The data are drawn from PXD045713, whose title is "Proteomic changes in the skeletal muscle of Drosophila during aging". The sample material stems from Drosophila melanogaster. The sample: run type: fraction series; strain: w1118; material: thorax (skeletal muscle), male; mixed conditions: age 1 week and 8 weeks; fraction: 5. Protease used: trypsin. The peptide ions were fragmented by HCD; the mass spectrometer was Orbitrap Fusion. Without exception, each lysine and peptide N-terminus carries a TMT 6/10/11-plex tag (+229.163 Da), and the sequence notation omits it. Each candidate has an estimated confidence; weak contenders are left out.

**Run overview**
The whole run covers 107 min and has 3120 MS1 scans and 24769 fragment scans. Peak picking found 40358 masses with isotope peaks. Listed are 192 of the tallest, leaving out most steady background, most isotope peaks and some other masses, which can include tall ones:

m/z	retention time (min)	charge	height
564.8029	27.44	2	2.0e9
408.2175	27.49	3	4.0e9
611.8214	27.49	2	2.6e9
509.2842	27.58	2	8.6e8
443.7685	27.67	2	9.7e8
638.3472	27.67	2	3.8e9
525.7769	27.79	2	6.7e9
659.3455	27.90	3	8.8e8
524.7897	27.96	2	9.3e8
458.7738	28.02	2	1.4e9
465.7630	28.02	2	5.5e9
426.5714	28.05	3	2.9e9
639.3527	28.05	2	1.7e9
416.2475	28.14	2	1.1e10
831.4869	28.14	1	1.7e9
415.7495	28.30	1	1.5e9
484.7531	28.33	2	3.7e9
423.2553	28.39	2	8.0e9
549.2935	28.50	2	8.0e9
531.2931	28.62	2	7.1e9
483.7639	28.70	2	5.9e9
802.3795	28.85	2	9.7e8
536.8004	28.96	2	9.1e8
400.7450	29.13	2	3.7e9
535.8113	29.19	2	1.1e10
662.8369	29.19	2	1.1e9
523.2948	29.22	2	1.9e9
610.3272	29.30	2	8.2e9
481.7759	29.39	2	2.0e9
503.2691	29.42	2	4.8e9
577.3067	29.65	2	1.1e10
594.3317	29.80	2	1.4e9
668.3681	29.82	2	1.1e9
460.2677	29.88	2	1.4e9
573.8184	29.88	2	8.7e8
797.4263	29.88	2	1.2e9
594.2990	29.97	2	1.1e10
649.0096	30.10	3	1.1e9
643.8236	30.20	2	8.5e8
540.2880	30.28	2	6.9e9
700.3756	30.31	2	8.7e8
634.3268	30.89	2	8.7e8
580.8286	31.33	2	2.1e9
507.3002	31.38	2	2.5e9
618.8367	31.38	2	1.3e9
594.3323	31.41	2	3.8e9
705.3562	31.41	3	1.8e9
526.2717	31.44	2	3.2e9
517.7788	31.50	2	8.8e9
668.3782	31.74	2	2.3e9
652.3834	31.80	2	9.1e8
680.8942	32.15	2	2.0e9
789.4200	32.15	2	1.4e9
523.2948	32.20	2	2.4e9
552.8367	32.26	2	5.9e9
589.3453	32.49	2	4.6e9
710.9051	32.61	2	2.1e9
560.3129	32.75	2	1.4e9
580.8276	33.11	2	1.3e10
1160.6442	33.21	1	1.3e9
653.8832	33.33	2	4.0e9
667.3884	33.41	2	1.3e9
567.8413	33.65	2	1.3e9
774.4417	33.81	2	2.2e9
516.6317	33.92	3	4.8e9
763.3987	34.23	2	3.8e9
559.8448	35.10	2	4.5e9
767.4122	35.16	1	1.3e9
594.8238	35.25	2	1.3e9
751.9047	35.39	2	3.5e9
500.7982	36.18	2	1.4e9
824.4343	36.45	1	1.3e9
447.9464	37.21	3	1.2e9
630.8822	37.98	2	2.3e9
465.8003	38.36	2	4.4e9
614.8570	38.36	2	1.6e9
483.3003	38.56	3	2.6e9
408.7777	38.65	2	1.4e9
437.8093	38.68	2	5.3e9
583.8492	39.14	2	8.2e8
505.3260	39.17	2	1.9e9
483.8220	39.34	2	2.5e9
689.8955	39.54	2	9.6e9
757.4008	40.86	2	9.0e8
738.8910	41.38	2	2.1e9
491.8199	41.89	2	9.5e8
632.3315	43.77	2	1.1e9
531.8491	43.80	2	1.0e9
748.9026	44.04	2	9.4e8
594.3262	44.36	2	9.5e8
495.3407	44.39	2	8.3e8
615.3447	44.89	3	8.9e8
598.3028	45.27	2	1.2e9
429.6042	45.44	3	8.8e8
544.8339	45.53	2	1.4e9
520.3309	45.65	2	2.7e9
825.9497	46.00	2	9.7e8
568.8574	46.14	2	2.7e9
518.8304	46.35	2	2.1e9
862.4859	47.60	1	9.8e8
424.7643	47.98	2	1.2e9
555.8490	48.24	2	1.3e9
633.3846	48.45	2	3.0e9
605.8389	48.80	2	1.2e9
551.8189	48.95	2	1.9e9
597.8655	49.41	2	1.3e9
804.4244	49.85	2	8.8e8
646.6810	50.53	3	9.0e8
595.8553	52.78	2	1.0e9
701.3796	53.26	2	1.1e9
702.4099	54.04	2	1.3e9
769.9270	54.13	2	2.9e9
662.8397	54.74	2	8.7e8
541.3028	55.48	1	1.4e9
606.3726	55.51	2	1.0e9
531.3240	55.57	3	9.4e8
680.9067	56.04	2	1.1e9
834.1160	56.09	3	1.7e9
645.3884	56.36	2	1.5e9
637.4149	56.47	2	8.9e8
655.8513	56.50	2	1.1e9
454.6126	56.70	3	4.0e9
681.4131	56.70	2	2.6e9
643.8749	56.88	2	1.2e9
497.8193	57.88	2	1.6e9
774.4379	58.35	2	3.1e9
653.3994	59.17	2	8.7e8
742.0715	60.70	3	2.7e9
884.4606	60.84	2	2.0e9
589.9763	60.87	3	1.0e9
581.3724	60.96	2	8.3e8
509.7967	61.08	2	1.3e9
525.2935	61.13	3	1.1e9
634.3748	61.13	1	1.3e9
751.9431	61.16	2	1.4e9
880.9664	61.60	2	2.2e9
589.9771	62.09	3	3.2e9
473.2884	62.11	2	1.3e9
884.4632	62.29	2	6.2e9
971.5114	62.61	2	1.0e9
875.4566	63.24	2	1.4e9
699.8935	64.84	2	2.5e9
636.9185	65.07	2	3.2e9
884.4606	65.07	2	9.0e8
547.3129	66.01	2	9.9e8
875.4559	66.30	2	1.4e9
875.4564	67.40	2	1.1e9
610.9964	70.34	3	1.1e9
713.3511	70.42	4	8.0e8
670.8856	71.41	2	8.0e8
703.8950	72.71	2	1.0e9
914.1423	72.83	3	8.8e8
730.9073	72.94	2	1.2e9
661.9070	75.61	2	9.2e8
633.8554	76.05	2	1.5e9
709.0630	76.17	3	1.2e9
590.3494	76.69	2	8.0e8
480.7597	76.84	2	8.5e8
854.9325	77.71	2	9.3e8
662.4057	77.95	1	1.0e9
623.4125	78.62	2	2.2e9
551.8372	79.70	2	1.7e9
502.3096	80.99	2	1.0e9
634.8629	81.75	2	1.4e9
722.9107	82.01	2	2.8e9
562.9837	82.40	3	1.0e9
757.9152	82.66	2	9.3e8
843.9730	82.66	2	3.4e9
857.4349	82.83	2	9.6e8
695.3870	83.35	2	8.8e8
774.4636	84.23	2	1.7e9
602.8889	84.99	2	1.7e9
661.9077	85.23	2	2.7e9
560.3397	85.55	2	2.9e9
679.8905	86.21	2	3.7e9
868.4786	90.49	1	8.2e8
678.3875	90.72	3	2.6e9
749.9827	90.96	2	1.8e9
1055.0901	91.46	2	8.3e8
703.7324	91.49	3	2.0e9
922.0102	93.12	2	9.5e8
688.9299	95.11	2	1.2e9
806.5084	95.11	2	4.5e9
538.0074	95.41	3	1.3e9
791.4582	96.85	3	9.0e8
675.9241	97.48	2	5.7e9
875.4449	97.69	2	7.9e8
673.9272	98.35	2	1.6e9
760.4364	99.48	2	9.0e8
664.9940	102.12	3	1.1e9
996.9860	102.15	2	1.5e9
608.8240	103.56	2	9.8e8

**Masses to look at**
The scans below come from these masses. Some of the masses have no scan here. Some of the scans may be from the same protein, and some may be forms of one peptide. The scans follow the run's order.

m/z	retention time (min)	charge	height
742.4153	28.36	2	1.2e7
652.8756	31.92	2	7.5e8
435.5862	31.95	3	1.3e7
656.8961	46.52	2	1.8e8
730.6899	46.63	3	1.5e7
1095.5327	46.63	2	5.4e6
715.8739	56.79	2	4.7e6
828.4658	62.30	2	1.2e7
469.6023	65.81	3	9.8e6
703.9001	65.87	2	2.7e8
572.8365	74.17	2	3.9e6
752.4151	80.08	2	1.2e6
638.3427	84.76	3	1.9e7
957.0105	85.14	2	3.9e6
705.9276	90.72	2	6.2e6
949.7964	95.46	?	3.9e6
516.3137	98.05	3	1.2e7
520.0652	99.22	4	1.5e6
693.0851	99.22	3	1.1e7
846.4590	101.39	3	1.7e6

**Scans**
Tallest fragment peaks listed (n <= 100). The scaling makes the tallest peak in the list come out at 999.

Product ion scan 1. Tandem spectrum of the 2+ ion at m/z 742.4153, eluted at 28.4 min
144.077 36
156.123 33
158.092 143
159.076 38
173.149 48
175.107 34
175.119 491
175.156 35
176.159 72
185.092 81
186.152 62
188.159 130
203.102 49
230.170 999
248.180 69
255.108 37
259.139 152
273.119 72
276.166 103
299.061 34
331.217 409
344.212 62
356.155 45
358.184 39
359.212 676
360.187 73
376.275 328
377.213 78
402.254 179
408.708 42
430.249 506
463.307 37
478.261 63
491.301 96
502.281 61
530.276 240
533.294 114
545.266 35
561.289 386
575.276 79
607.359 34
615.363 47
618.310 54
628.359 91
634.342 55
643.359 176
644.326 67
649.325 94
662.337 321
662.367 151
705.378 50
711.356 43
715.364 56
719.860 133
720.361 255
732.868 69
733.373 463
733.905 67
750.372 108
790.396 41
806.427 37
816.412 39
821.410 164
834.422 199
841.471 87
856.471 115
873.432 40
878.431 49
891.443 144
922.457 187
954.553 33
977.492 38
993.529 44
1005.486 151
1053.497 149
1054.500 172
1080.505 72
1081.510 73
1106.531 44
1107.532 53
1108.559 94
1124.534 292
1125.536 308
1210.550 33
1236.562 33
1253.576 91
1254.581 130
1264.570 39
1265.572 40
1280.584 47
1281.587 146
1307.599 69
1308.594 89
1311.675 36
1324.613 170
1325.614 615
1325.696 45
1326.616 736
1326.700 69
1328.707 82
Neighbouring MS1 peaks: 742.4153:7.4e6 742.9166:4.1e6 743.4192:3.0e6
Leading candidate: NGEIVNHDK
Reliability: good, 90%
Source protein: dihydropyrimidinase (CRMP, Q8IPQ2)
Fragment assignments: 230.17 -> tag ion, 344.21 -> b(1)+, 376.28 -> y(1)+, 491.30 -> y(2)+, 502.28 -> a(3)+, 530.28 -> b(3)+, 533.29 -> y(7)-H2O++, 615.36 -> a(4)+, 628.36 -> y(3)+, 643.36 -> b(4)+, 733.91 -> p-NH3++, 841.47 -> y(5)+, 856.47 -> b(6)+, 954.55 -> y(6)+, 993.53 -> b(7)+, 1108.56 -> b(8)+
Looks chimeric with: EAMTATGNTTTR (2+), giving 175.12 -> y(1)+, 276.17 -> y(2)+, 377.21 -> y(3)+, 430.25 -> b(2)+, 478.26 -> y(4)+, 561.29 -> b(3)+, 649.33 -> y(6)+, 662.34 -> b(4)+, 733.37 -> b(5)+, 750.37 -> y(7)+, 821.41 -> y(8)+, 834.42 -> b(6)+, 891.44 -> b(7)+, 922.46 -> y(9)+, 1005.49 -> b(8)+, 1053.50 -> y(10)+, 1106.53 -> b(9)+, 1124.53 -> y(11)+

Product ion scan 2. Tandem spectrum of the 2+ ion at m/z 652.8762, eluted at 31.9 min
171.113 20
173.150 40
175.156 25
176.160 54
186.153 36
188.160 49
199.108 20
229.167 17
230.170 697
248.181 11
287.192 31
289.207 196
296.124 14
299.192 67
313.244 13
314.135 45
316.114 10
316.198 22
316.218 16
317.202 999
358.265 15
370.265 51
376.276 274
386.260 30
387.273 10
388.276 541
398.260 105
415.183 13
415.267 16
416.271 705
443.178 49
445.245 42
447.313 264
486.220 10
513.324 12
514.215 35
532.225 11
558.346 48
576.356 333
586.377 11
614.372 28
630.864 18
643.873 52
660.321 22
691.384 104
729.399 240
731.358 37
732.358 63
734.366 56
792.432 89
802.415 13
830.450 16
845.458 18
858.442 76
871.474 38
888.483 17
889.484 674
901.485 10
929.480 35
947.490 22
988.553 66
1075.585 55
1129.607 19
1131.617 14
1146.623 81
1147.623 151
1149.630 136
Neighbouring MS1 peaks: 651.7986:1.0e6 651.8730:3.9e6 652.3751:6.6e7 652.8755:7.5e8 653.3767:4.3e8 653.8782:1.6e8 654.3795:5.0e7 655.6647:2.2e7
Leading candidate: SVPTDEAK
Reliability: firm, 99%
Source protein: RH21315p (Rab11, Q8IGH2)
Fragment assignments: 171.11 -> internal-PT-CO, 199.11 -> internal-PT, 230.17 -> tag ion, 289.21 -> a(1)+, 296.12 -> internal-PTD-H2O, 314.14 -> internal-PTD, 316.11 -> internal-DEA, 317.20 -> b(1)+, 358.27 -> y(1)-H2O+, 376.28 -> y(1)+, 388.28 -> a(2)+, 398.26 -> b(2)-H2O+, 416.27 -> b(2)+, 443.18 -> internal-PTDE, 445.25 -> y(6)++, 447.31 -> y(2)+, 513.32 -> b(3)+, 514.22 -> internal-PTDEA, 558.35 -> y(3)-H2O+, 576.36 -> y(3)+, 586.38 -> a(4)+, 614.37 -> b(4)+, 643.87 -> p-H2O++, 691.38 -> y(4)+, 729.40 -> b(5)+, 792.43 -> y(5)+, 830.45 -> a(6)+, 858.44 -> b(6)+, 871.47 -> y(6)-H2O+, 889.48 -> y(6)+, 901.49 -> a(7)+, 929.48 -> b(7)+, 988.55 -> y(7)+

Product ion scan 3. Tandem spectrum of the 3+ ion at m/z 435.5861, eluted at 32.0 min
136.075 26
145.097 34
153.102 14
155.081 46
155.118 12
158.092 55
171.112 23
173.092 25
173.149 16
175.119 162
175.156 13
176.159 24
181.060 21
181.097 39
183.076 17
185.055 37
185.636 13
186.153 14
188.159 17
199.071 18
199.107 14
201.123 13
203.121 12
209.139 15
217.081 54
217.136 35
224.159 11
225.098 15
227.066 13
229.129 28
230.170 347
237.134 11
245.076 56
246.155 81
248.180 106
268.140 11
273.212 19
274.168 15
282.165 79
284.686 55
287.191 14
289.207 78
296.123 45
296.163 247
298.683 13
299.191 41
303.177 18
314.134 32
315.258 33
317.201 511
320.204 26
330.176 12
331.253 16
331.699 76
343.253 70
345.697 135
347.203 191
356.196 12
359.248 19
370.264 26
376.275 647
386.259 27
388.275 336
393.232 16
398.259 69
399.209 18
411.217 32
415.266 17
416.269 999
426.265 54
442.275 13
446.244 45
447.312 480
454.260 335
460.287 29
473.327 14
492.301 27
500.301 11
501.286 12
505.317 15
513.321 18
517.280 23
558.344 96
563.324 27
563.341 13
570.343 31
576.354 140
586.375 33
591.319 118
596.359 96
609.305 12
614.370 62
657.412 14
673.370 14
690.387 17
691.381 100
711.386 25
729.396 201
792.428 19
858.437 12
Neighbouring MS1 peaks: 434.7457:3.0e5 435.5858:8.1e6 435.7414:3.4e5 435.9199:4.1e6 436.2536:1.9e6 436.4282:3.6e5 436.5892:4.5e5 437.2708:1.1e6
The same neutral mass as scan 2, at another charge and at about the same time. Shared peaks include scan 2's b(4)+, b(5)+, b(6)+, y(1)+, y(2)+, y(3)+, y(4)+ and y(5)+.
Leading candidate: SVPTDEAK
Reliability: firm, 99%
Source protein: RH21315p (Rab11, Q8IGH2)
Fragment assignments: 171.11 -> internal-PT-CO, 181.10 -> internal-PT-H2O, 199.07 -> internal-TD-H2O, 199.11 -> internal-PT, 217.08 -> internal-TD, 224.16 -> y(2)++, 227.07 -> internal-DE-H2O, 230.17 -> tag ion, 245.08 -> internal-DE, 289.21 -> a(1)+, 296.12 -> internal-PTD-H2O, 314.13 -> internal-PTD, 317.20 -> b(1)+, 359.25 -> y(1)-NH3+, 376.28 -> y(1)+, 388.28 -> a(2)+, 398.26 -> b(2)-H2O+, 416.27 -> b(2)+, 447.31 -> y(2)+, 513.32 -> b(3)+, 558.34 -> y(3)-H2O+, 576.35 -> y(3)+, 586.38 -> a(4)+, 596.36 -> b(4)-H2O+, 614.37 -> b(4)+, 673.37 -> y(4)-H2O+, 691.38 -> y(4)+, 711.39 -> b(5)-H2O+, 729.40 -> b(5)+, 792.43 -> y(5)+, 858.44 -> b(6)+

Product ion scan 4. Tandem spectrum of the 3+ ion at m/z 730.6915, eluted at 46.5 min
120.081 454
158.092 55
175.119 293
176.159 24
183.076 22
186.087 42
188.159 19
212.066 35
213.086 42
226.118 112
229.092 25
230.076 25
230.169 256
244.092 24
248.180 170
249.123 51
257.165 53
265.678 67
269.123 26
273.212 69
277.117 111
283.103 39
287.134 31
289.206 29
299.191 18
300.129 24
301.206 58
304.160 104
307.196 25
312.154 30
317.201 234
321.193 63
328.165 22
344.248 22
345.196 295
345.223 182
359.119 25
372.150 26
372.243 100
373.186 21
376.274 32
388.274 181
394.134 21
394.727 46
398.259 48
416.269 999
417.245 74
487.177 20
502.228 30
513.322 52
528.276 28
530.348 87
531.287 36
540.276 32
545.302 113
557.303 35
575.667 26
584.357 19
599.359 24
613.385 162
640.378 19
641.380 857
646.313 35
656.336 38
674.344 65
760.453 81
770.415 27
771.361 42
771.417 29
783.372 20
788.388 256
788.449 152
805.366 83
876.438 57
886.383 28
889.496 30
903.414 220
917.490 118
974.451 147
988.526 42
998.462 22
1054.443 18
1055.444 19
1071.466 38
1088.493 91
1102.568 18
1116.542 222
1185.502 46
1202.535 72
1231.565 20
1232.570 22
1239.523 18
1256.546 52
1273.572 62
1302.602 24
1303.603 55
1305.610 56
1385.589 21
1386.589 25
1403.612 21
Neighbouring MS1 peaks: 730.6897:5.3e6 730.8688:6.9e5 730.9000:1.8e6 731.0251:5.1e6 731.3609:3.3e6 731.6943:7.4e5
Leading candidate: SVPQFEANNADNEQIER
Reliability: firm, 99%
Source protein: Short neuropeptide F (sNPF, Q9VIQ0)
Fragment assignments: 120.08 -> imm(F), 158.09 -> y(1)-NH3+, 175.12 -> y(1)+, 186.09 -> internal-AN, 226.12 -> internal-PQ, 229.09 -> internal-NN, 230.08 -> internal-DN, 230.17 -> tag ion, 244.09 -> internal-NE, 249.12 -> internal-FE-CO, 277.12 -> internal-FE, 287.13 -> y(2)-NH3+, 289.21 -> a(1)+, 300.13 -> internal-ANN, 304.16 -> y(2)+, 317.20 -> b(1)+, 359.12 -> internal-DNE, 372.15 -> internal-NEQ, 373.19 -> internal-PQF, 388.27 -> a(2)+, 398.26 -> b(2)-H2O+, 416.27 -> b(2)+, 417.25 -> y(3)+, 487.18 -> internal-DNEQ, 502.23 -> internal-PQFE, 513.32 -> b(3)+, 528.28 -> y(4)-NH3+, 545.30 -> y(4)+, 613.39 -> a(4)+, 641.38 -> b(4)+, 656.34 -> y(5)-H2O+, 674.34 -> y(5)+, 760.45 -> a(5)+, 771.36 -> y(6)-NH3+, 771.42 -> b(5)-NH3+, 788.39 -> y(6)+, 788.45 -> b(5)+, 886.38 -> y(7)-NH3+, 889.50 -> a(6)+, 903.41 -> y(7)+, 917.49 -> b(6)+, 974.45 -> y(8)+, 988.53 -> b(7)+, 1071.47 -> y(9)-NH3+, 1088.49 -> y(9)+, 1102.57 -> b(8)+, 1185.50 -> y(10)-NH3+, 1202.54 -> y(10)+, 1256.55 -> y(11)-NH3+, 1273.57 -> y(11)+, 1385.59 -> y(12)-NH3+, 1386.59 -> y(12)-NH3+ iso1

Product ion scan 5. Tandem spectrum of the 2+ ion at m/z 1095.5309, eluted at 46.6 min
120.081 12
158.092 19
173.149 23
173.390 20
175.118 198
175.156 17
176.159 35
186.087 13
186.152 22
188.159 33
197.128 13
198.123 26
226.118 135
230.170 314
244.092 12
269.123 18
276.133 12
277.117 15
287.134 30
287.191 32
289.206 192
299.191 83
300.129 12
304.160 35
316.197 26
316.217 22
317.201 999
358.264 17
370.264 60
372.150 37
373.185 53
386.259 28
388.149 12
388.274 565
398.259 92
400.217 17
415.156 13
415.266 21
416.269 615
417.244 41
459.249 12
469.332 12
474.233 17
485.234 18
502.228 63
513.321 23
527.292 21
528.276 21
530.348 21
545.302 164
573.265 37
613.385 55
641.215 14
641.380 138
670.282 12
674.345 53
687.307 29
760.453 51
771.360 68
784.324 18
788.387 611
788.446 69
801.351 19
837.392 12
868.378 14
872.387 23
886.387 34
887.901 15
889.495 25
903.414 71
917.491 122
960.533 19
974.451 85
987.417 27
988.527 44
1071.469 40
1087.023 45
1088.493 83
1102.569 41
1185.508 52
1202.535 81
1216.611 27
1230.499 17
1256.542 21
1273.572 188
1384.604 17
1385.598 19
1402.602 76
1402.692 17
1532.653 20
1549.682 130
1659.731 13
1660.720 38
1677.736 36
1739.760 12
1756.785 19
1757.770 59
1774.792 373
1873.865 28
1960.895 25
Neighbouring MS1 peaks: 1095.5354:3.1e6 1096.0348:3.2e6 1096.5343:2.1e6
Same neutral mass as scan 4, at another charge and at about the same time. Shared peaks include that scan's y(4)+, y(5)+, y(6)+, y(7)+, y(8)+, y(9)+, y(10)+ and y(11)+.
Leading candidate: SVPQFEANNADNEQIER
Reliability: firm, 99%
Source protein: Short neuropeptide F (sNPF, Q9VIQ0)
Fragment assignments: 120.08 -> imm(F), 158.09 -> y(1)-NH3+, 175.12 -> y(1)+, 186.09 -> internal-AN, 197.13 -> internal-VP, 198.12 -> internal-PQ-CO, 226.12 -> internal-PQ, 230.17 -> tag ion, 244.09 -> internal-NE, 276.13 -> internal-QF, 277.12 -> internal-FE, 287.13 -> y(2)-NH3+, 289.21 -> a(1)+, 300.13 -> internal-ANN, 304.16 -> y(2)+, 317.20 -> b(1)+, 372.15 -> internal-NEQ, 373.19 -> internal-PQF, 388.27 -> a(2)+, 398.26 -> b(2)-H2O+, 400.22 -> y(3)-NH3+, 415.16 -> internal-NNAD, 416.27 -> b(2)+, 417.24 -> y(3)+, 485.23 -> internal-NEQI, 502.23 -> internal-PQFE, 513.32 -> b(3)+, 527.29 -> y(4)-H2O+, 528.28 -> y(4)-NH3+, 545.30 -> y(4)+, 573.27 -> internal-PQFEA, 613.39 -> a(4)+, 641.38 -> b(4)+, 674.35 -> y(5)+, 687.31 -> internal-PQFEAN, 760.45 -> a(5)+, 771.36 -> y(6)-NH3+, 788.39 -> y(6)+, 788.45 -> b(5)+, 886.39 -> y(7)-NH3+, 887.90 -> y(15)++, 889.50 -> a(6)+, 903.41 -> y(7)+, 917.49 -> b(6)+, 960.53 -> a(7)+, 974.45 -> y(8)+, 988.53 -> b(7)+, 1071.47 -> y(9)-NH3+, 1087.02 -> p-NH3++, 1088.49 -> y(9)+, 1102.57 -> b(8)+, 1185.51 -> y(10)-NH3+, 1202.54 -> y(10)+, 1216.61 -> b(9)+, 1256.54 -> y(11)-NH3+, 1273.57 -> y(11)+, 1384.60 -> y(12)-H2O+, 1385.60 -> y(12)-NH3+, 1402.60 -> y(12)+, 1532.65 -> y(13)-NH3+, 1549.68 -> y(13)+, 1659.73 -> y(14)-H2O+, 1660.72 -> y(14)-NH3+, 1677.74 -> y(14)+, 1756.79 -> b(14)-NH3+, 1757.77 -> y(15)-NH3+, 1774.79 -> y(15)+, 1873.87 -> y(16)+

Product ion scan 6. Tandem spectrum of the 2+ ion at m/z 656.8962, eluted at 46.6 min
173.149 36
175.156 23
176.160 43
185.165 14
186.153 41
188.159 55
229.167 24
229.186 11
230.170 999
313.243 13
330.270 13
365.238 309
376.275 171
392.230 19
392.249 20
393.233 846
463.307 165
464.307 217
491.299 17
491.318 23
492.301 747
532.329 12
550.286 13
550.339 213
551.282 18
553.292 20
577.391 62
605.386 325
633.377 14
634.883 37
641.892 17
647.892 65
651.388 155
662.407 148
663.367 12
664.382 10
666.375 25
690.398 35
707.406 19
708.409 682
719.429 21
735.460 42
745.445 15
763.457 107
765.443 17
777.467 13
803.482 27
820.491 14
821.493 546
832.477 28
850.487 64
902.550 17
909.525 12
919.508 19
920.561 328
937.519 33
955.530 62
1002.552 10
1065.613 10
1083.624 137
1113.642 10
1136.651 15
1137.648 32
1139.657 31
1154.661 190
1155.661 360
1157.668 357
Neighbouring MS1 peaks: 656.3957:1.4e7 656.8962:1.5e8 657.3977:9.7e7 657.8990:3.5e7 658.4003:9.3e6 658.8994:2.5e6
Leading candidate: YVIGTSSK
Reliability: firm, 99%
Source protein: Large ribosomal subunit protein eL6 (RpL6, Q9V9W3)
Fragment assignments: 230.17 -> tag ion, 365.24 -> a(1)+, 376.28 -> y(1)+, 393.23 -> b(1)+, 463.31 -> y(2)+, 464.31 -> a(2)+, 492.30 -> b(2)+, 532.33 -> y(3)-H2O+, 550.34 -> y(3)+, 577.39 -> a(3)+, 605.39 -> b(3)+, 633.38 -> y(4)-H2O+, 647.89 -> p-H2O++, 651.39 -> y(4)+, 662.41 -> b(4)+, 690.40 -> y(5)-H2O+, 708.41 -> y(5)+, 735.46 -> a(5)+, 745.45 -> b(5)-H2O+, 763.46 -> b(5)+, 803.48 -> y(6)-H2O+, 821.49 -> y(6)+, 832.48 -> b(6)-H2O+, 850.49 -> b(6)+, 902.55 -> y(7)-H2O+, 909.53 -> a(7)+, 919.51 -> b(7)-H2O+, 920.56 -> y(7)+, 937.52 -> b(7)+

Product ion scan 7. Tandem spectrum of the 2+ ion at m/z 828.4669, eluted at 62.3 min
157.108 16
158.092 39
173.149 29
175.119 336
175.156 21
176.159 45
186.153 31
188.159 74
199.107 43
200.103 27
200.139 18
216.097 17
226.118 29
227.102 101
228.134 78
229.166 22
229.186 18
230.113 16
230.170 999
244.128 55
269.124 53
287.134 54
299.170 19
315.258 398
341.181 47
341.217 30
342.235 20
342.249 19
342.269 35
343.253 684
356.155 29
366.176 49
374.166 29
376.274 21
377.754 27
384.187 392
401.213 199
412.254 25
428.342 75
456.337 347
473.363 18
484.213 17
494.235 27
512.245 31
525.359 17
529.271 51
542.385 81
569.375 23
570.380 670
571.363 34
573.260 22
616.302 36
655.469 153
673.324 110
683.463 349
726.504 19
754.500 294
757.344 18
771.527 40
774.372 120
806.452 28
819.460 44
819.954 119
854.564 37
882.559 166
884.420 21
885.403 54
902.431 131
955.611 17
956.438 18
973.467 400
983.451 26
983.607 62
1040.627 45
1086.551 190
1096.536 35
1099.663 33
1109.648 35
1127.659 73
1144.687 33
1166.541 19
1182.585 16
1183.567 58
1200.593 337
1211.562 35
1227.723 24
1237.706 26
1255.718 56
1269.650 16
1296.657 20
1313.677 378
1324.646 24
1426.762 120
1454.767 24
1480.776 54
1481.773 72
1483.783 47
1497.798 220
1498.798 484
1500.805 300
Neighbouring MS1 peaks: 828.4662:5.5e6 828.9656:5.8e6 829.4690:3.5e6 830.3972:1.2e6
Leading candidate: LLNIAQTGSQPER
Reliability: firm, 99%
Source protein: LD21810p (Dmel\CG10383, Q9VJ64)
Fragment assignments: 157.11 -> y(1)-H2O+, 158.09 -> y(1)-NH3+, 175.12 -> y(1)+, 199.11 -> internal-PE-CO, 200.10 -> internal-AQ, 200.14 -> internal-LN-CO, 216.10 -> internal-SQ, 226.12 -> internal-QP, 227.10 -> internal-PE, 228.13 -> internal-LN, 230.11 -> internal-QT, 230.17 -> tag ion, 287.13 -> y(2)-NH3+, 299.17 -> internal-NIA, 315.26 -> a(1)+, 341.22 -> internal-LNI, 343.25 -> b(1)+, 374.17 -> internal-QTGS, 384.19 -> y(3)-NH3+, 401.21 -> y(3)+, 412.25 -> internal-LNIA, 428.34 -> a(2)+, 456.34 -> b(2)+, 512.25 -> y(4)-NH3+, 529.27 -> y(4)+, 542.39 -> a(3)+, 570.38 -> b(3)+, 616.30 -> y(5)+, 655.47 -> a(4)+, 673.32 -> y(6)+, 683.46 -> b(4)+, 726.50 -> a(5)+, 754.50 -> b(5)+, 757.34 -> y(7)-NH3+, 774.37 -> y(7)+, 819.46 -> p-H2O++, 819.95 -> p-NH3++, 854.56 -> a(6)+, 882.56 -> b(6)+, 884.42 -> y(8)-H2O+, 885.40 -> y(8)-NH3+, 902.43 -> y(8)+, 955.61 -> a(7)+, 956.44 -> y(9)-NH3+, 973.47 -> y(9)+, 983.61 -> b(7)+, 1040.63 -> b(8)+, 1086.55 -> y(10)+, 1099.66 -> a(9)+, 1109.65 -> b(9)-H2O+, 1127.66 -> b(9)+, 1182.59 -> y(11)-H2O+, 1183.57 -> y(11)-NH3+, 1200.59 -> y(11)+, 1227.72 -> a(10)+, 1237.71 -> b(10)-H2O+, 1255.72 -> b(10)+, 1296.66 -> y(12)-NH3+, 1313.68 -> y(12)+

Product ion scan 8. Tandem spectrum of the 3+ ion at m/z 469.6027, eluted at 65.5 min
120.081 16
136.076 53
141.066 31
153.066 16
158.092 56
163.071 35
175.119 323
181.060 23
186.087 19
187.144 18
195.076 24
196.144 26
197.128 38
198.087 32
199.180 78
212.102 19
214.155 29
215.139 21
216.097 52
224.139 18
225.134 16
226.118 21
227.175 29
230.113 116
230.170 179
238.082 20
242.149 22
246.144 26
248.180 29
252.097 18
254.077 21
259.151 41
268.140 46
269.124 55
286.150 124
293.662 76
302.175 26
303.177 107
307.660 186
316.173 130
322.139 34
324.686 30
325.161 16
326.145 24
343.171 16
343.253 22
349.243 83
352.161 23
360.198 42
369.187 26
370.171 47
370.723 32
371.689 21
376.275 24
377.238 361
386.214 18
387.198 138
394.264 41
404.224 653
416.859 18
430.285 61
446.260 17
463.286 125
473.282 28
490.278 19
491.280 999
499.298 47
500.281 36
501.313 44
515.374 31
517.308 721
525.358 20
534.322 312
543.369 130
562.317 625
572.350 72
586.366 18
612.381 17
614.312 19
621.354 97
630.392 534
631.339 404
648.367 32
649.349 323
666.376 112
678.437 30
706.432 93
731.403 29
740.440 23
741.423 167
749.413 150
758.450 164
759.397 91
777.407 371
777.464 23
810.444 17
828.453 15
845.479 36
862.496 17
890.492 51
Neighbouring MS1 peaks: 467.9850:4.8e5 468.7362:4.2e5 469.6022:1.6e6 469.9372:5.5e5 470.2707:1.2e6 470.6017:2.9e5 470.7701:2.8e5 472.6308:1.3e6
Leading candidate: FNASQLITQR
Reliability: firm, 99%
Source protein: Prohibitin (Phb2, A8DYI6)
Fragment assignments: 120.08 -> imm(F), 158.09 -> y(1)-NH3+, 175.12 -> y(1)+, 186.09 -> internal-NA, 187.14 -> internal-IT-CO, 197.13 -> internal-IT-H2O, 198.09 -> internal-SQ-H2O, 199.18 -> internal-LI-CO, 212.10 -> internal-TQ-H2O, 214.16 -> internal-QL-CO, 215.14 -> internal-IT, 216.10 -> internal-SQ, 227.18 -> internal-LI, 230.11 -> internal-TQ, 230.17 -> tag ion, 242.15 -> internal-QL, 286.15 -> y(2)-NH3+, 303.18 -> y(2)+, 349.24 -> a(1)+, 370.72 -> y(6)-H2O++, 377.24 -> b(1)+, 386.21 -> y(3)-H2O+, 387.20 -> y(3)-NH3+, 404.22 -> y(3)+, 463.29 -> a(2)+, 491.28 -> b(2)+, 499.30 -> y(4)-H2O+, 500.28 -> y(4)-NH3+, 517.31 -> y(4)+, 534.32 -> a(3)+, 562.32 -> b(3)+, 612.38 -> y(5)-H2O+, 621.35 -> a(4)+, 630.39 -> y(5)+, 631.34 -> b(4)-H2O+, 649.35 -> b(4)+, 740.44 -> y(6)-H2O+, 741.42 -> y(6)-NH3+, 749.41 -> a(5)+, 758.45 -> y(6)+, 759.40 -> b(5)-H2O+, 777.41 -> b(5)+, 828.45 -> y(7)-NH3+, 845.48 -> y(7)+, 862.50 -> a(6)+, 890.49 -> b(6)+

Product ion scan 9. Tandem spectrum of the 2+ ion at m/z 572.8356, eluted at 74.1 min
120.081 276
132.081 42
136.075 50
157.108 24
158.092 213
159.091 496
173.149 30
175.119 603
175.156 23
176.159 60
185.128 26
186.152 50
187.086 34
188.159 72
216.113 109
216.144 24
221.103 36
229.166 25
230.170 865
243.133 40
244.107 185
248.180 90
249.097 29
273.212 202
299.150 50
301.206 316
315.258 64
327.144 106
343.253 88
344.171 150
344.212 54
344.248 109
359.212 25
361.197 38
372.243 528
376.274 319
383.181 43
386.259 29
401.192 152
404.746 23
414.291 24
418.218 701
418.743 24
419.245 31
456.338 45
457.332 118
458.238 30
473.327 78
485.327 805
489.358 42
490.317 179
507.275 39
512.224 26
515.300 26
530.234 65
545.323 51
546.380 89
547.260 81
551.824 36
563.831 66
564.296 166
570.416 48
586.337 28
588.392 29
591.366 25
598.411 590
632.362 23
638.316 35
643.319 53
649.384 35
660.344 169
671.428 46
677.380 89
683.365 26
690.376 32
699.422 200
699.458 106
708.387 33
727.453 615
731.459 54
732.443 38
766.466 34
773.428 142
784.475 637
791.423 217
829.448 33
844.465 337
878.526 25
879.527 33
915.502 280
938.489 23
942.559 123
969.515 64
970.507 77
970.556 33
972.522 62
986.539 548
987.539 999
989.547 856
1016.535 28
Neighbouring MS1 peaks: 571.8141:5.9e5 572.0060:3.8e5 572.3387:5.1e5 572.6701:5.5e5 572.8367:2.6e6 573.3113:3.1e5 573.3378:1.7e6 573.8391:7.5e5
Leading candidate: AAILEGWR
Reliability: firm, 99%
Source protein: Nuclear pore complex protein Nup107 (Nup107, Q9V466)
Fragment assignments: 157.11 -> y(1)-H2O+, 158.09 -> y(1)-NH3+, 159.09 -> imm(W), 175.12 -> y(1)+, 185.13 -> internal-AI, 216.11 -> internal-GW-CO, 230.17 -> tag ion, 243.13 -> internal-LE, 244.11 -> internal-GW, 273.21 -> a(1)+, 301.21 -> b(1)+, 344.17 -> y(2)-NH3+, 344.25 -> a(2)+, 361.20 -> y(2)+, 372.24 -> b(2)+, 401.19 -> y(3)-NH3+, 418.22 -> y(3)+, 457.33 -> a(3)+, 485.33 -> b(3)+, 530.23 -> y(4)-NH3+, 547.26 -> y(4)+, 563.83 -> p-H2O++, 570.42 -> a(4)+, 598.41 -> b(4)+, 643.32 -> y(5)-NH3+, 660.34 -> y(5)+, 699.46 -> a(5)+, 727.45 -> b(5)+, 766.47 -> b(6)-H2O+, 773.43 -> y(6)+, 784.48 -> b(6)+, 844.47 -> y(7)+, 942.56 -> a(7)+, 970.56 -> b(7)+
Looks chimeric with: LLDQHFGQGLK (3+), giving 376.27 -> y(1)+, 456.34 -> b(2)+, 489.36 -> y(2)+, 546.38 -> y(3)+, 699.42 -> b(4)+, 731.46 -> y(5)+, 878.53 -> y(6)+

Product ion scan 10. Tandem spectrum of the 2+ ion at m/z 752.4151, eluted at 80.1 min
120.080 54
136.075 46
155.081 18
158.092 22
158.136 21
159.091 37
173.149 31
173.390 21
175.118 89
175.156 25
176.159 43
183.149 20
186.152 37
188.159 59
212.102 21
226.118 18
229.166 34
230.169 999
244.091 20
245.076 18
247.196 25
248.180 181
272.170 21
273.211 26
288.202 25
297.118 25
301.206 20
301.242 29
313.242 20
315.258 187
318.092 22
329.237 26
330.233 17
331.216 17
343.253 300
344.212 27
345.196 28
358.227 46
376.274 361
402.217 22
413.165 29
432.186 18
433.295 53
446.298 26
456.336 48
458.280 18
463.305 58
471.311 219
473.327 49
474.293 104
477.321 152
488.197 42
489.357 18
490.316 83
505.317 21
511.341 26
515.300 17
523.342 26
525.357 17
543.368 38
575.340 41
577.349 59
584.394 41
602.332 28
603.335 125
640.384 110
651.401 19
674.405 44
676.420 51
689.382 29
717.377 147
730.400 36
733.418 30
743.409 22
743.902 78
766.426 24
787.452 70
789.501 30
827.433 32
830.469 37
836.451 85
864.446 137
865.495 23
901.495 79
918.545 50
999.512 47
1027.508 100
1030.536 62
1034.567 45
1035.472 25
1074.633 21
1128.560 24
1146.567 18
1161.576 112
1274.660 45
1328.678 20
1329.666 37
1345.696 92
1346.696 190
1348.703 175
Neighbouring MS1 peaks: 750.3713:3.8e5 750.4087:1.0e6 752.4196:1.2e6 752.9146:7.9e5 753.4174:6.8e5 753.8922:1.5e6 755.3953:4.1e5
Leading candidate: LMENFYTK
Reliability: firm, 99%
Source protein: Probable ATP-dependent RNA helicase DDX23 (Dmel\CG10333, Q9VJ74)
Fragment assignments: 120.08 -> imm(F), 136.08 -> imm(Y), 230.17 -> tag ion, 315.26 -> a(1)+, 343.25 -> b(1)+, 376.27 -> y(1)+, 446.30 -> a(2)+, 474.29 -> b(2)+, 477.32 -> y(2)+, 575.34 -> a(3)+, 603.34 -> b(3)+, 640.38 -> y(3)+, 689.38 -> a(4)+, 717.38 -> b(4)+, 743.41 -> p-H2O++, 743.90 -> p-NH3++, 787.45 -> y(4)+, 836.45 -> a(5)+, 864.45 -> b(5)+, 901.50 -> y(5)+, 999.51 -> a(6)+, 1027.51 -> b(6)+, 1030.54 -> y(6)+, 1128.56 -> b(7)+, 1161.58 -> y(7)+

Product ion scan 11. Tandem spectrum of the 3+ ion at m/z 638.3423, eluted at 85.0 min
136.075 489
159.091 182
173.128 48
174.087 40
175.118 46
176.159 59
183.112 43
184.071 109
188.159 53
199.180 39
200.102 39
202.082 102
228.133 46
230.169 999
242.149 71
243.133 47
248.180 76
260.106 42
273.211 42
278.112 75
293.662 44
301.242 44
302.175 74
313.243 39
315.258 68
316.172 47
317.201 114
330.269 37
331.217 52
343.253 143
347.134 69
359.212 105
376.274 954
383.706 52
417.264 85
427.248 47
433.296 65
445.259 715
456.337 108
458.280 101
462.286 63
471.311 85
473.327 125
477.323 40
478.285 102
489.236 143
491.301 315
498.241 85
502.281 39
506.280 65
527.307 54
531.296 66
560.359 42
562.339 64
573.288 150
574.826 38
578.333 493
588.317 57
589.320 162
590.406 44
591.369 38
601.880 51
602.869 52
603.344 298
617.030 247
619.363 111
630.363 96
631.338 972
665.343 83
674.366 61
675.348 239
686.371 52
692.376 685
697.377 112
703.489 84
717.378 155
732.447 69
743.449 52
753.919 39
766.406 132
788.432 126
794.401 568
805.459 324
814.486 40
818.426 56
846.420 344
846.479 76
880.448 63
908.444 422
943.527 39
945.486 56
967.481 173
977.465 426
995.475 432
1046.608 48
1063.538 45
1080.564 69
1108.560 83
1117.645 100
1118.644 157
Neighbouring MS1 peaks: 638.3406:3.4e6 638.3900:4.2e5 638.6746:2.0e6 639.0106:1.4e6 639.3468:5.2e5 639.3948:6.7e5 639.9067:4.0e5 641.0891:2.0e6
Leading candidate: SQWYNSLLNSDK
Reliability: firm, 99%
Source protein: Short neuropeptide F (sNPF, Q9VIQ0)
Fragment assignments: 136.08 -> imm(Y), 159.09 -> imm(W), 174.09 -> internal-NS-CO, 184.07 -> internal-NS-H2O, 202.08 -> internal-NS, 228.13 -> internal-LN, 230.17 -> tag ion, 278.11 -> internal-YN, 317.20 -> b(1)+, 376.27 -> y(1)+, 417.26 -> a(2)+, 427.25 -> b(2)-H2O+, 445.26 -> b(2)+, 491.30 -> y(2)+, 578.33 -> y(3)+, 603.34 -> a(3)+, 631.34 -> b(3)+, 674.37 -> y(4)-H2O+, 675.35 -> y(4)-NH3+, 692.38 -> y(4)+, 766.41 -> a(4)+, 788.43 -> y(5)-NH3+, 794.40 -> b(4)+, 805.46 -> y(5)+, 880.45 -> a(5)+, 908.44 -> b(5)+, 967.48 -> a(6)+, 977.47 -> b(6)-H2O+, 995.48 -> b(6)+, 1080.56 -> a(7)+, 1108.56 -> b(7)+

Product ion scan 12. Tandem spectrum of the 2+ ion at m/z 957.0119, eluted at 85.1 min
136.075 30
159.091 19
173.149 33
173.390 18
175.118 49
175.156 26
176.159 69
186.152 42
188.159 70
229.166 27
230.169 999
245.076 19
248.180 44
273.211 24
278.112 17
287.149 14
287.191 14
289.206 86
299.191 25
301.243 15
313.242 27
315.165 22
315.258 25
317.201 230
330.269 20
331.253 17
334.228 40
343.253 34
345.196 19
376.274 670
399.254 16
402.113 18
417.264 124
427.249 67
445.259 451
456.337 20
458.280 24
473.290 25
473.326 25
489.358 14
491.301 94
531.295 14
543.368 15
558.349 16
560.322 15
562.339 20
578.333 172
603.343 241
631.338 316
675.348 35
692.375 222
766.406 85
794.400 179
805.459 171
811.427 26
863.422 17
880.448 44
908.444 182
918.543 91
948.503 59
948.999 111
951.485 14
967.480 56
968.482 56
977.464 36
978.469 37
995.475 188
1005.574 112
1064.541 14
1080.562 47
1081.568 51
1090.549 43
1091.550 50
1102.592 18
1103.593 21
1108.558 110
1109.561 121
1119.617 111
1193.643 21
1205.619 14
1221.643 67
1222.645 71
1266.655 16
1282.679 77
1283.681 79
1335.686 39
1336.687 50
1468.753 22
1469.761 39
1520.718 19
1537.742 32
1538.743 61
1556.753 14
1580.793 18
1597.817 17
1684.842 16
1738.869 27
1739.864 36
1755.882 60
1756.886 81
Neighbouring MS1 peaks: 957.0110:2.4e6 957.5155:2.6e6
The same neutral mass as scan 11, in a different charge state and at about the same time. Shared peaks include scan 11's b(5)+, b(6)+, b(7)+, y(1)+, y(2)+, y(3)+, y(4)+ and y(5)+.
Leading candidate: SQWYNSLLNSDK
Reliability: firm, 99%
Source protein: Short neuropeptide F (sNPF, Q9VIQ0)
Fragment assignments: 136.08 -> imm(Y), 159.09 -> imm(W), 230.17 -> tag ion, 278.11 -> internal-YN, 289.21 -> a(1)+, 315.17 -> internal-NSL, 317.20 -> b(1)+, 376.27 -> y(1)+, 417.26 -> a(2)+, 427.25 -> b(2)-H2O+, 445.26 -> b(2)+, 473.29 -> y(2)-H2O+, 491.30 -> y(2)+, 560.32 -> y(3)-H2O+, 578.33 -> y(3)+, 603.34 -> a(3)+, 631.34 -> b(3)+, 675.35 -> y(4)-NH3+, 692.38 -> y(4)+, 766.41 -> a(4)+, 794.40 -> b(4)+, 805.46 -> y(5)+, 880.45 -> a(5)+, 908.44 -> b(5)+, 918.54 -> y(6)+, 948.50 -> p-NH3++, 949.00 -> p-NH3++ iso1, 967.48 -> a(6)+, 968.48 -> a(6)+ iso1, 977.46 -> b(6)-H2O+, 978.47 -> b(6)-H2O+ iso1, 995.48 -> b(6)+, 1005.57 -> y(7)+, 1080.56 -> a(7)+, 1081.57 -> a(7)+ iso1, 1090.55 -> b(7)-H2O+, 1091.55 -> b(7)-H2O+ iso1, 1102.59 -> y(8)-NH3+, 1103.59 -> y(8)-NH3+ iso1, 1108.56 -> b(7)+, 1109.56 -> b(7)+ iso1, 1119.62 -> y(8)+, 1193.64 -> a(8)+, 1221.64 -> b(8)+, 1222.65 -> b(8)+ iso1, 1282.68 -> y(9)+, 1283.68 -> y(9)+ iso1, 1335.69 -> b(9)+, 1336.69 -> b(9)+ iso1, 1468.75 -> y(10)+, 1520.72 -> b(11)-NH3+, 1537.74 -> b(11)+

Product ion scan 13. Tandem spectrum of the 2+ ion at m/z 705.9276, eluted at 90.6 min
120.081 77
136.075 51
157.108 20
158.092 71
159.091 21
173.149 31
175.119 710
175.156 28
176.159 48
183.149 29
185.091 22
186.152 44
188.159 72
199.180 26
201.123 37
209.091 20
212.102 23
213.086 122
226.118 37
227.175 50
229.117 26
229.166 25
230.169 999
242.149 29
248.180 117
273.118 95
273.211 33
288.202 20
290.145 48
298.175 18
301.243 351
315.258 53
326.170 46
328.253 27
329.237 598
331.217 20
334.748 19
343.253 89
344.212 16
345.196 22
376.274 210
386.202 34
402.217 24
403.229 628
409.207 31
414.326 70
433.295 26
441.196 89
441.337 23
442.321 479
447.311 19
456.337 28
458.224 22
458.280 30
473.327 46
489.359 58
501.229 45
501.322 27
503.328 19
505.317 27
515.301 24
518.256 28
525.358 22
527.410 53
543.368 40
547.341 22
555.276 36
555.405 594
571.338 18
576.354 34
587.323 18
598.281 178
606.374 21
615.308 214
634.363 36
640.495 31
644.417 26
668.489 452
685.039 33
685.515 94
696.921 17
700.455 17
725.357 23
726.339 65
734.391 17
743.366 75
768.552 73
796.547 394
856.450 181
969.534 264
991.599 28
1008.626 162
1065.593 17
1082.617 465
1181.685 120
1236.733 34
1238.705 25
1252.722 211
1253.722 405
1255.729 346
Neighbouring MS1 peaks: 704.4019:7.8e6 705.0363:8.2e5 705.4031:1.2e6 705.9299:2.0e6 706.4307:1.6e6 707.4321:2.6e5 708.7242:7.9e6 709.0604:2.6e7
Leading candidate: VILLQPDIDR
Reliability: firm, 99%
Source protein: Exocyst complex component 7 (Exo70, Q9VSJ8)
Fragment assignments: 157.11 -> y(1)-H2O+, 158.09 -> y(1)-NH3+, 175.12 -> y(1)+, 185.09 -> internal-PD-CO, 199.18 -> internal-IL-CO, 201.12 -> internal-DI-CO, 213.09 -> internal-PD, 226.12 -> internal-QP, 227.18 -> internal-IL, 229.12 -> internal-DI, 230.17 -> tag ion, 242.15 -> internal-LQ, 273.12 -> y(2)-NH3+, 290.15 -> y(2)+, 301.24 -> a(1)+, 326.17 -> internal-PDI, 329.24 -> b(1)+, 386.20 -> y(3)-NH3+, 403.23 -> y(3)+, 414.33 -> a(2)+, 441.20 -> internal-PDID, 442.32 -> b(2)+, 501.23 -> y(4)-NH3+, 518.26 -> y(4)+, 527.41 -> a(3)+, 555.41 -> b(3)+, 598.28 -> y(5)-NH3+, 615.31 -> y(5)+, 640.50 -> a(4)+, 668.49 -> b(4)+, 696.92 -> p-H2O++, 725.36 -> y(6)-H2O+, 726.34 -> y(6)-NH3+, 743.37 -> y(6)+, 768.55 -> a(5)+, 796.55 -> b(5)+, 856.45 -> y(7)+, 969.53 -> y(8)+, 991.60 -> b(7)-NH3+, 1008.63 -> b(7)+, 1065.59 -> y(9)-NH3+, 1082.62 -> y(9)+, 1236.73 -> b(9)+

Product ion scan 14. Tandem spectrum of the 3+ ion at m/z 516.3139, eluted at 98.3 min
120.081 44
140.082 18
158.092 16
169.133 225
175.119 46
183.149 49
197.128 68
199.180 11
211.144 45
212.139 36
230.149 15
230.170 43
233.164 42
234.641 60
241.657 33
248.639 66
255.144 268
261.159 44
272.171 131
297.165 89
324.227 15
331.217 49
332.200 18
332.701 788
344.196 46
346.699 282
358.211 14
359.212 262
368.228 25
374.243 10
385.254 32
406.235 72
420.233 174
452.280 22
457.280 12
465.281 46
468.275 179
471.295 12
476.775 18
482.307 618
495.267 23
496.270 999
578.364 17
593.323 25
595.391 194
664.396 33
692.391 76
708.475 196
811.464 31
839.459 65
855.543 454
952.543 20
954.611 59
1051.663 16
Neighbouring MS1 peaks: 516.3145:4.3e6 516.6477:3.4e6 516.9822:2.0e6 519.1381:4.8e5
Leading candidate: EHPVFLLPLPR
Reliability: firm, 99%
Source protein: RE28913p (anon2A5, Q9VES8)
Fragment assignments: 120.08 -> imm(F), 158.09 -> y(1)-NH3+, 169.13 -> internal-PV-CO, 175.12 -> y(1)+, 183.15 -> internal-LP-CO, 197.13 -> internal-PV, 211.14 -> internal-LP, 230.17 -> tag ion, 233.16 -> internal-FL-CO, 241.66 -> y(4)++, 248.64 -> b(2)++, 255.14 -> y(2)-NH3+, 261.16 -> internal-FL, 272.17 -> y(2)+, 297.17 -> b(3)++, 324.23 -> internal-LLP, 331.22 -> a(1)+, 344.20 -> internal-PVF, 346.70 -> b(4)++, 359.21 -> b(1)+, 368.23 -> y(3)-NH3+, 374.24 -> internal-FLL, 385.25 -> y(3)+, 420.23 -> b(5)++, 457.28 -> internal-PVFL, 465.28 -> y(4)-NH3+, 468.28 -> a(2)+, 471.30 -> internal-FLLP, 476.78 -> b(6)++, 482.31 -> y(4)+, 496.27 -> b(2)+, 578.36 -> y(5)-NH3+, 593.32 -> b(3)+, 595.39 -> y(5)+, 664.40 -> a(4)+, 692.39 -> b(4)+, 708.48 -> y(6)+, 811.46 -> a(5)+, 839.46 -> b(5)+, 855.54 -> y(7)+, 952.54 -> b(6)+, 954.61 -> y(8)+, 1051.66 -> y(9)+

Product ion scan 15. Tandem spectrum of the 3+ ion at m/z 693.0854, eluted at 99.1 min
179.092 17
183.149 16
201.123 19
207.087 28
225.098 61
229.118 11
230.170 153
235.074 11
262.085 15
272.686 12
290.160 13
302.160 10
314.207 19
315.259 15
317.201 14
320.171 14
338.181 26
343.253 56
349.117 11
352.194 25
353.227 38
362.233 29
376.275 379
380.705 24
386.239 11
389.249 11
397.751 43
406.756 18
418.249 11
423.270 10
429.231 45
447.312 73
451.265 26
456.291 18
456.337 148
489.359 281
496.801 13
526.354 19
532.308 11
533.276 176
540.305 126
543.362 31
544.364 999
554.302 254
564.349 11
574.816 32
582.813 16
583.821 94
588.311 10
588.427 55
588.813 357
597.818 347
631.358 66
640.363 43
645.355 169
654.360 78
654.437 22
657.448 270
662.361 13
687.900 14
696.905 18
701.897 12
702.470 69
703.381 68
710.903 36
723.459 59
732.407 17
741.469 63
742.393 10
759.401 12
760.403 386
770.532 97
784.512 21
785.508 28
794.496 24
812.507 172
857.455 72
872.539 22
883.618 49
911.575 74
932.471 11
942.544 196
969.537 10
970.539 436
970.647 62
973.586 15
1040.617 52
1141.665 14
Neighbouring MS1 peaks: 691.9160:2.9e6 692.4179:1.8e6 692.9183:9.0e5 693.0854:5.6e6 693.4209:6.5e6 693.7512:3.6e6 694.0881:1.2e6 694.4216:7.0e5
Leading candidate: STDLGGPLHSLIIPAK
Reliability: firm, 99%
Source protein: diphthine methyl ester synthase (Dph5, Q8IN02)
Fragment assignments: 201.12 -> internal-SL, 207.09 -> internal-HS-H2O, 225.10 -> internal-HS, 229.12 -> internal-DL, 230.17 -> tag ion, 272.69 -> y(3)++, 314.21 -> internal-SLI, 317.20 -> b(1)+, 320.17 -> internal-LHS-H2O, 338.18 -> internal-LHS, 376.28 -> y(1)+, 418.25 -> b(2)+, 447.31 -> y(2)+, 451.27 -> internal-LHSL, 526.35 -> y(3)-H2O+, 533.28 -> b(3)+, 544.36 -> y(3)+, 554.30 -> b(9)++, 588.81 -> b(10)-H2O++, 597.82 -> b(10)++, 645.36 -> b(11)-H2O++, 654.36 -> b(11)++, 657.45 -> y(4)+, 701.90 -> b(12)-H2O++, 703.38 -> b(5)+, 710.90 -> b(12)++, 732.41 -> a(6)+, 742.39 -> b(6)-H2O+, 760.40 -> b(6)+, 770.53 -> y(5)+, 857.46 -> b(7)+, 883.62 -> y(6)+, 942.54 -> a(8)+, 970.54 -> b(8)+, 970.65 -> y(7)+
Looks chimeric with: IIPTSAVETSM[Oxidation]NVIK (3+), giving 456.34 -> b(2)+, 489.36 -> y(2)+, 588.43 -> y(3)+, 654.44 -> b(4)+, 702.47 -> y(4)+, 741.47 -> b(5)+, 812.51 -> b(6)+, 911.58 -> b(7)+, 1040.62 -> b(8)+, 1141.67 -> b(9)+

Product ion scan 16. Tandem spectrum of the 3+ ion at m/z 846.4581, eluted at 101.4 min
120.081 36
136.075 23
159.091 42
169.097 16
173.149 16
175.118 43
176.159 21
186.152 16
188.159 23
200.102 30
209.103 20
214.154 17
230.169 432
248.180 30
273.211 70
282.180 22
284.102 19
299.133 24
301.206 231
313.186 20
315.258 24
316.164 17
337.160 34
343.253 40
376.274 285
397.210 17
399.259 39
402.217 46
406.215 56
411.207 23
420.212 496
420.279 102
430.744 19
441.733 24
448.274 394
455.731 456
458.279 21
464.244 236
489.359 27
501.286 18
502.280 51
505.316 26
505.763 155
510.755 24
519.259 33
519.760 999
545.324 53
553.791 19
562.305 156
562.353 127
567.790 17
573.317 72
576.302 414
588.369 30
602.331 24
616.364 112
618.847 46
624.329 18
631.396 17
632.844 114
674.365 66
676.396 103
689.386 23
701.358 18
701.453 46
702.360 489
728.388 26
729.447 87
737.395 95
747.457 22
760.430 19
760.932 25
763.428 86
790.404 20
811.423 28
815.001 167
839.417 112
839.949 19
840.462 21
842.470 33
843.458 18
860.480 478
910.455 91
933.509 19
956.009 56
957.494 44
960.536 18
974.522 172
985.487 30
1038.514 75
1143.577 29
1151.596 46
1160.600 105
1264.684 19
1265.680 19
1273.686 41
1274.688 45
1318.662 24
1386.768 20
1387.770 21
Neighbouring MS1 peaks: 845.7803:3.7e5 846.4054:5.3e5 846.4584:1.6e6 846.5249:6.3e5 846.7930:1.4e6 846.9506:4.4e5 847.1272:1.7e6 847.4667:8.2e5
Leading candidate: ASNAEHAQIILWNPSNWK
Reliability: firm, 99%
Source protein: Elongator complex protein 2 (Elp2, Q7K4B3)
Fragment assignments: 159.09 -> imm(W), 200.10 -> internal-AQ, 209.10 -> internal-HA, 230.17 -> tag ion, 273.21 -> a(1)+, 299.13 -> internal-NPS, 301.21 -> b(1)+, 313.19 -> internal-AQI, 337.16 -> internal-HAQ, 376.27 -> y(1)+, 411.21 -> b(6)-H2O++, 420.21 -> b(6)++, 430.74 -> y(5)++, 455.73 -> b(7)++, 502.28 -> b(3)+, 510.76 -> b(8)-H2O++, 519.76 -> b(8)++, 545.32 -> y(2)-NH3+, 562.35 -> y(2)+, 567.79 -> b(9)-NH3++, 573.32 -> b(4)+, 576.30 -> b(9)++, 624.33 -> b(10)-NH3++, 632.84 -> b(10)++, 674.37 -> a(5)+, 676.40 -> y(3)+, 689.39 -> b(11)++, 702.36 -> b(5)+, 763.43 -> y(4)+, 811.42 -> a(6)+, 839.42 -> b(6)+, 840.46 -> p-H2O+++, 842.47 -> y(5)-H2O+, 843.46 -> y(5)-NH3+, 860.48 -> y(5)+, 910.46 -> b(7)+, 957.49 -> y(6)-NH3+, 974.52 -> y(6)+, 1038.51 -> b(8)+, 1143.58 -> y(7)-NH3+, 1151.60 -> b(9)+, 1160.60 -> y(7)+, 1264.68 -> b(10)+, 1265.68 -> b(10)+ iso1, 1273.69 -> y(8)+, 1274.69 -> y(8)+ iso1, 1386.77 -> y(9)+, 1387.77 -> y(9)+ iso1

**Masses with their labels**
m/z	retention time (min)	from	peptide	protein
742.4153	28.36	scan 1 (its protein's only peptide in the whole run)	NGEIVNHDK	CRMP (rests on one peptide)
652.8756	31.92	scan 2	SVPTDEAK	Rab11
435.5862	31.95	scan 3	SVPTDEAK	Rab11
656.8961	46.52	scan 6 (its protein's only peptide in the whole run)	YVIGTSSK	RpL6 (rests on one peptide)
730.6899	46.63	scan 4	SVPQFEANNADNEQIER	sNPF
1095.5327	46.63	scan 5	SVPQFEANNADNEQIER	sNPF
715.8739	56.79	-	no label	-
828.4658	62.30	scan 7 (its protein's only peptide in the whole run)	LLNIAQTGSQPER	LD21810p (Q9VJ64) (rests on one peptide)
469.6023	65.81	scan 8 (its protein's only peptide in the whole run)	FNASQLITQR	Phb2 (rests on one peptide)
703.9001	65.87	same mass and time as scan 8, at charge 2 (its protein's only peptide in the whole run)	FNASQLITQR	Phb2 (rests on one peptide)
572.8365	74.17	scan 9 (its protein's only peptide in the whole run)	AAILEGWR	Nup107 (rests on one peptide)
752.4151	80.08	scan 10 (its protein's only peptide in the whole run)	LMENFYTK	Probable ATP-dependent RNA helicase DDX23 (Q9VJ74) (rests on one peptide)
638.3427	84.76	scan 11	SQWYNSLLNSDK	sNPF
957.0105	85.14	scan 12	SQWYNSLLNSDK	sNPF
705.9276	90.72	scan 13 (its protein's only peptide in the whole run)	VILLQPDIDR	Exo70 (rests on one peptide)
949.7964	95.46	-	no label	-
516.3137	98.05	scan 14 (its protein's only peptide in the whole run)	EHPVFLLPLPR	anon2A5 (rests on one peptide)
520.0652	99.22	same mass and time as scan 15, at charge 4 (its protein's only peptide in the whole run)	STDLGGPLHSLIIPAK	Dph5 (rests on one peptide)
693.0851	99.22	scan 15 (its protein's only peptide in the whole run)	STDLGGPLHSLIIPAK	Dph5 (rests on one peptide)
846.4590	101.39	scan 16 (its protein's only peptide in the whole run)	ASNAEHAQIILWNPSNWK	Elp2 (rests on one peptide)

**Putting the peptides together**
- Scans 4, 5, 11 and 12: 2 peptides of Short neuropeptide F (sNPF, Q9VIQ0). These scans cover residues 176-204 of its 281 residues.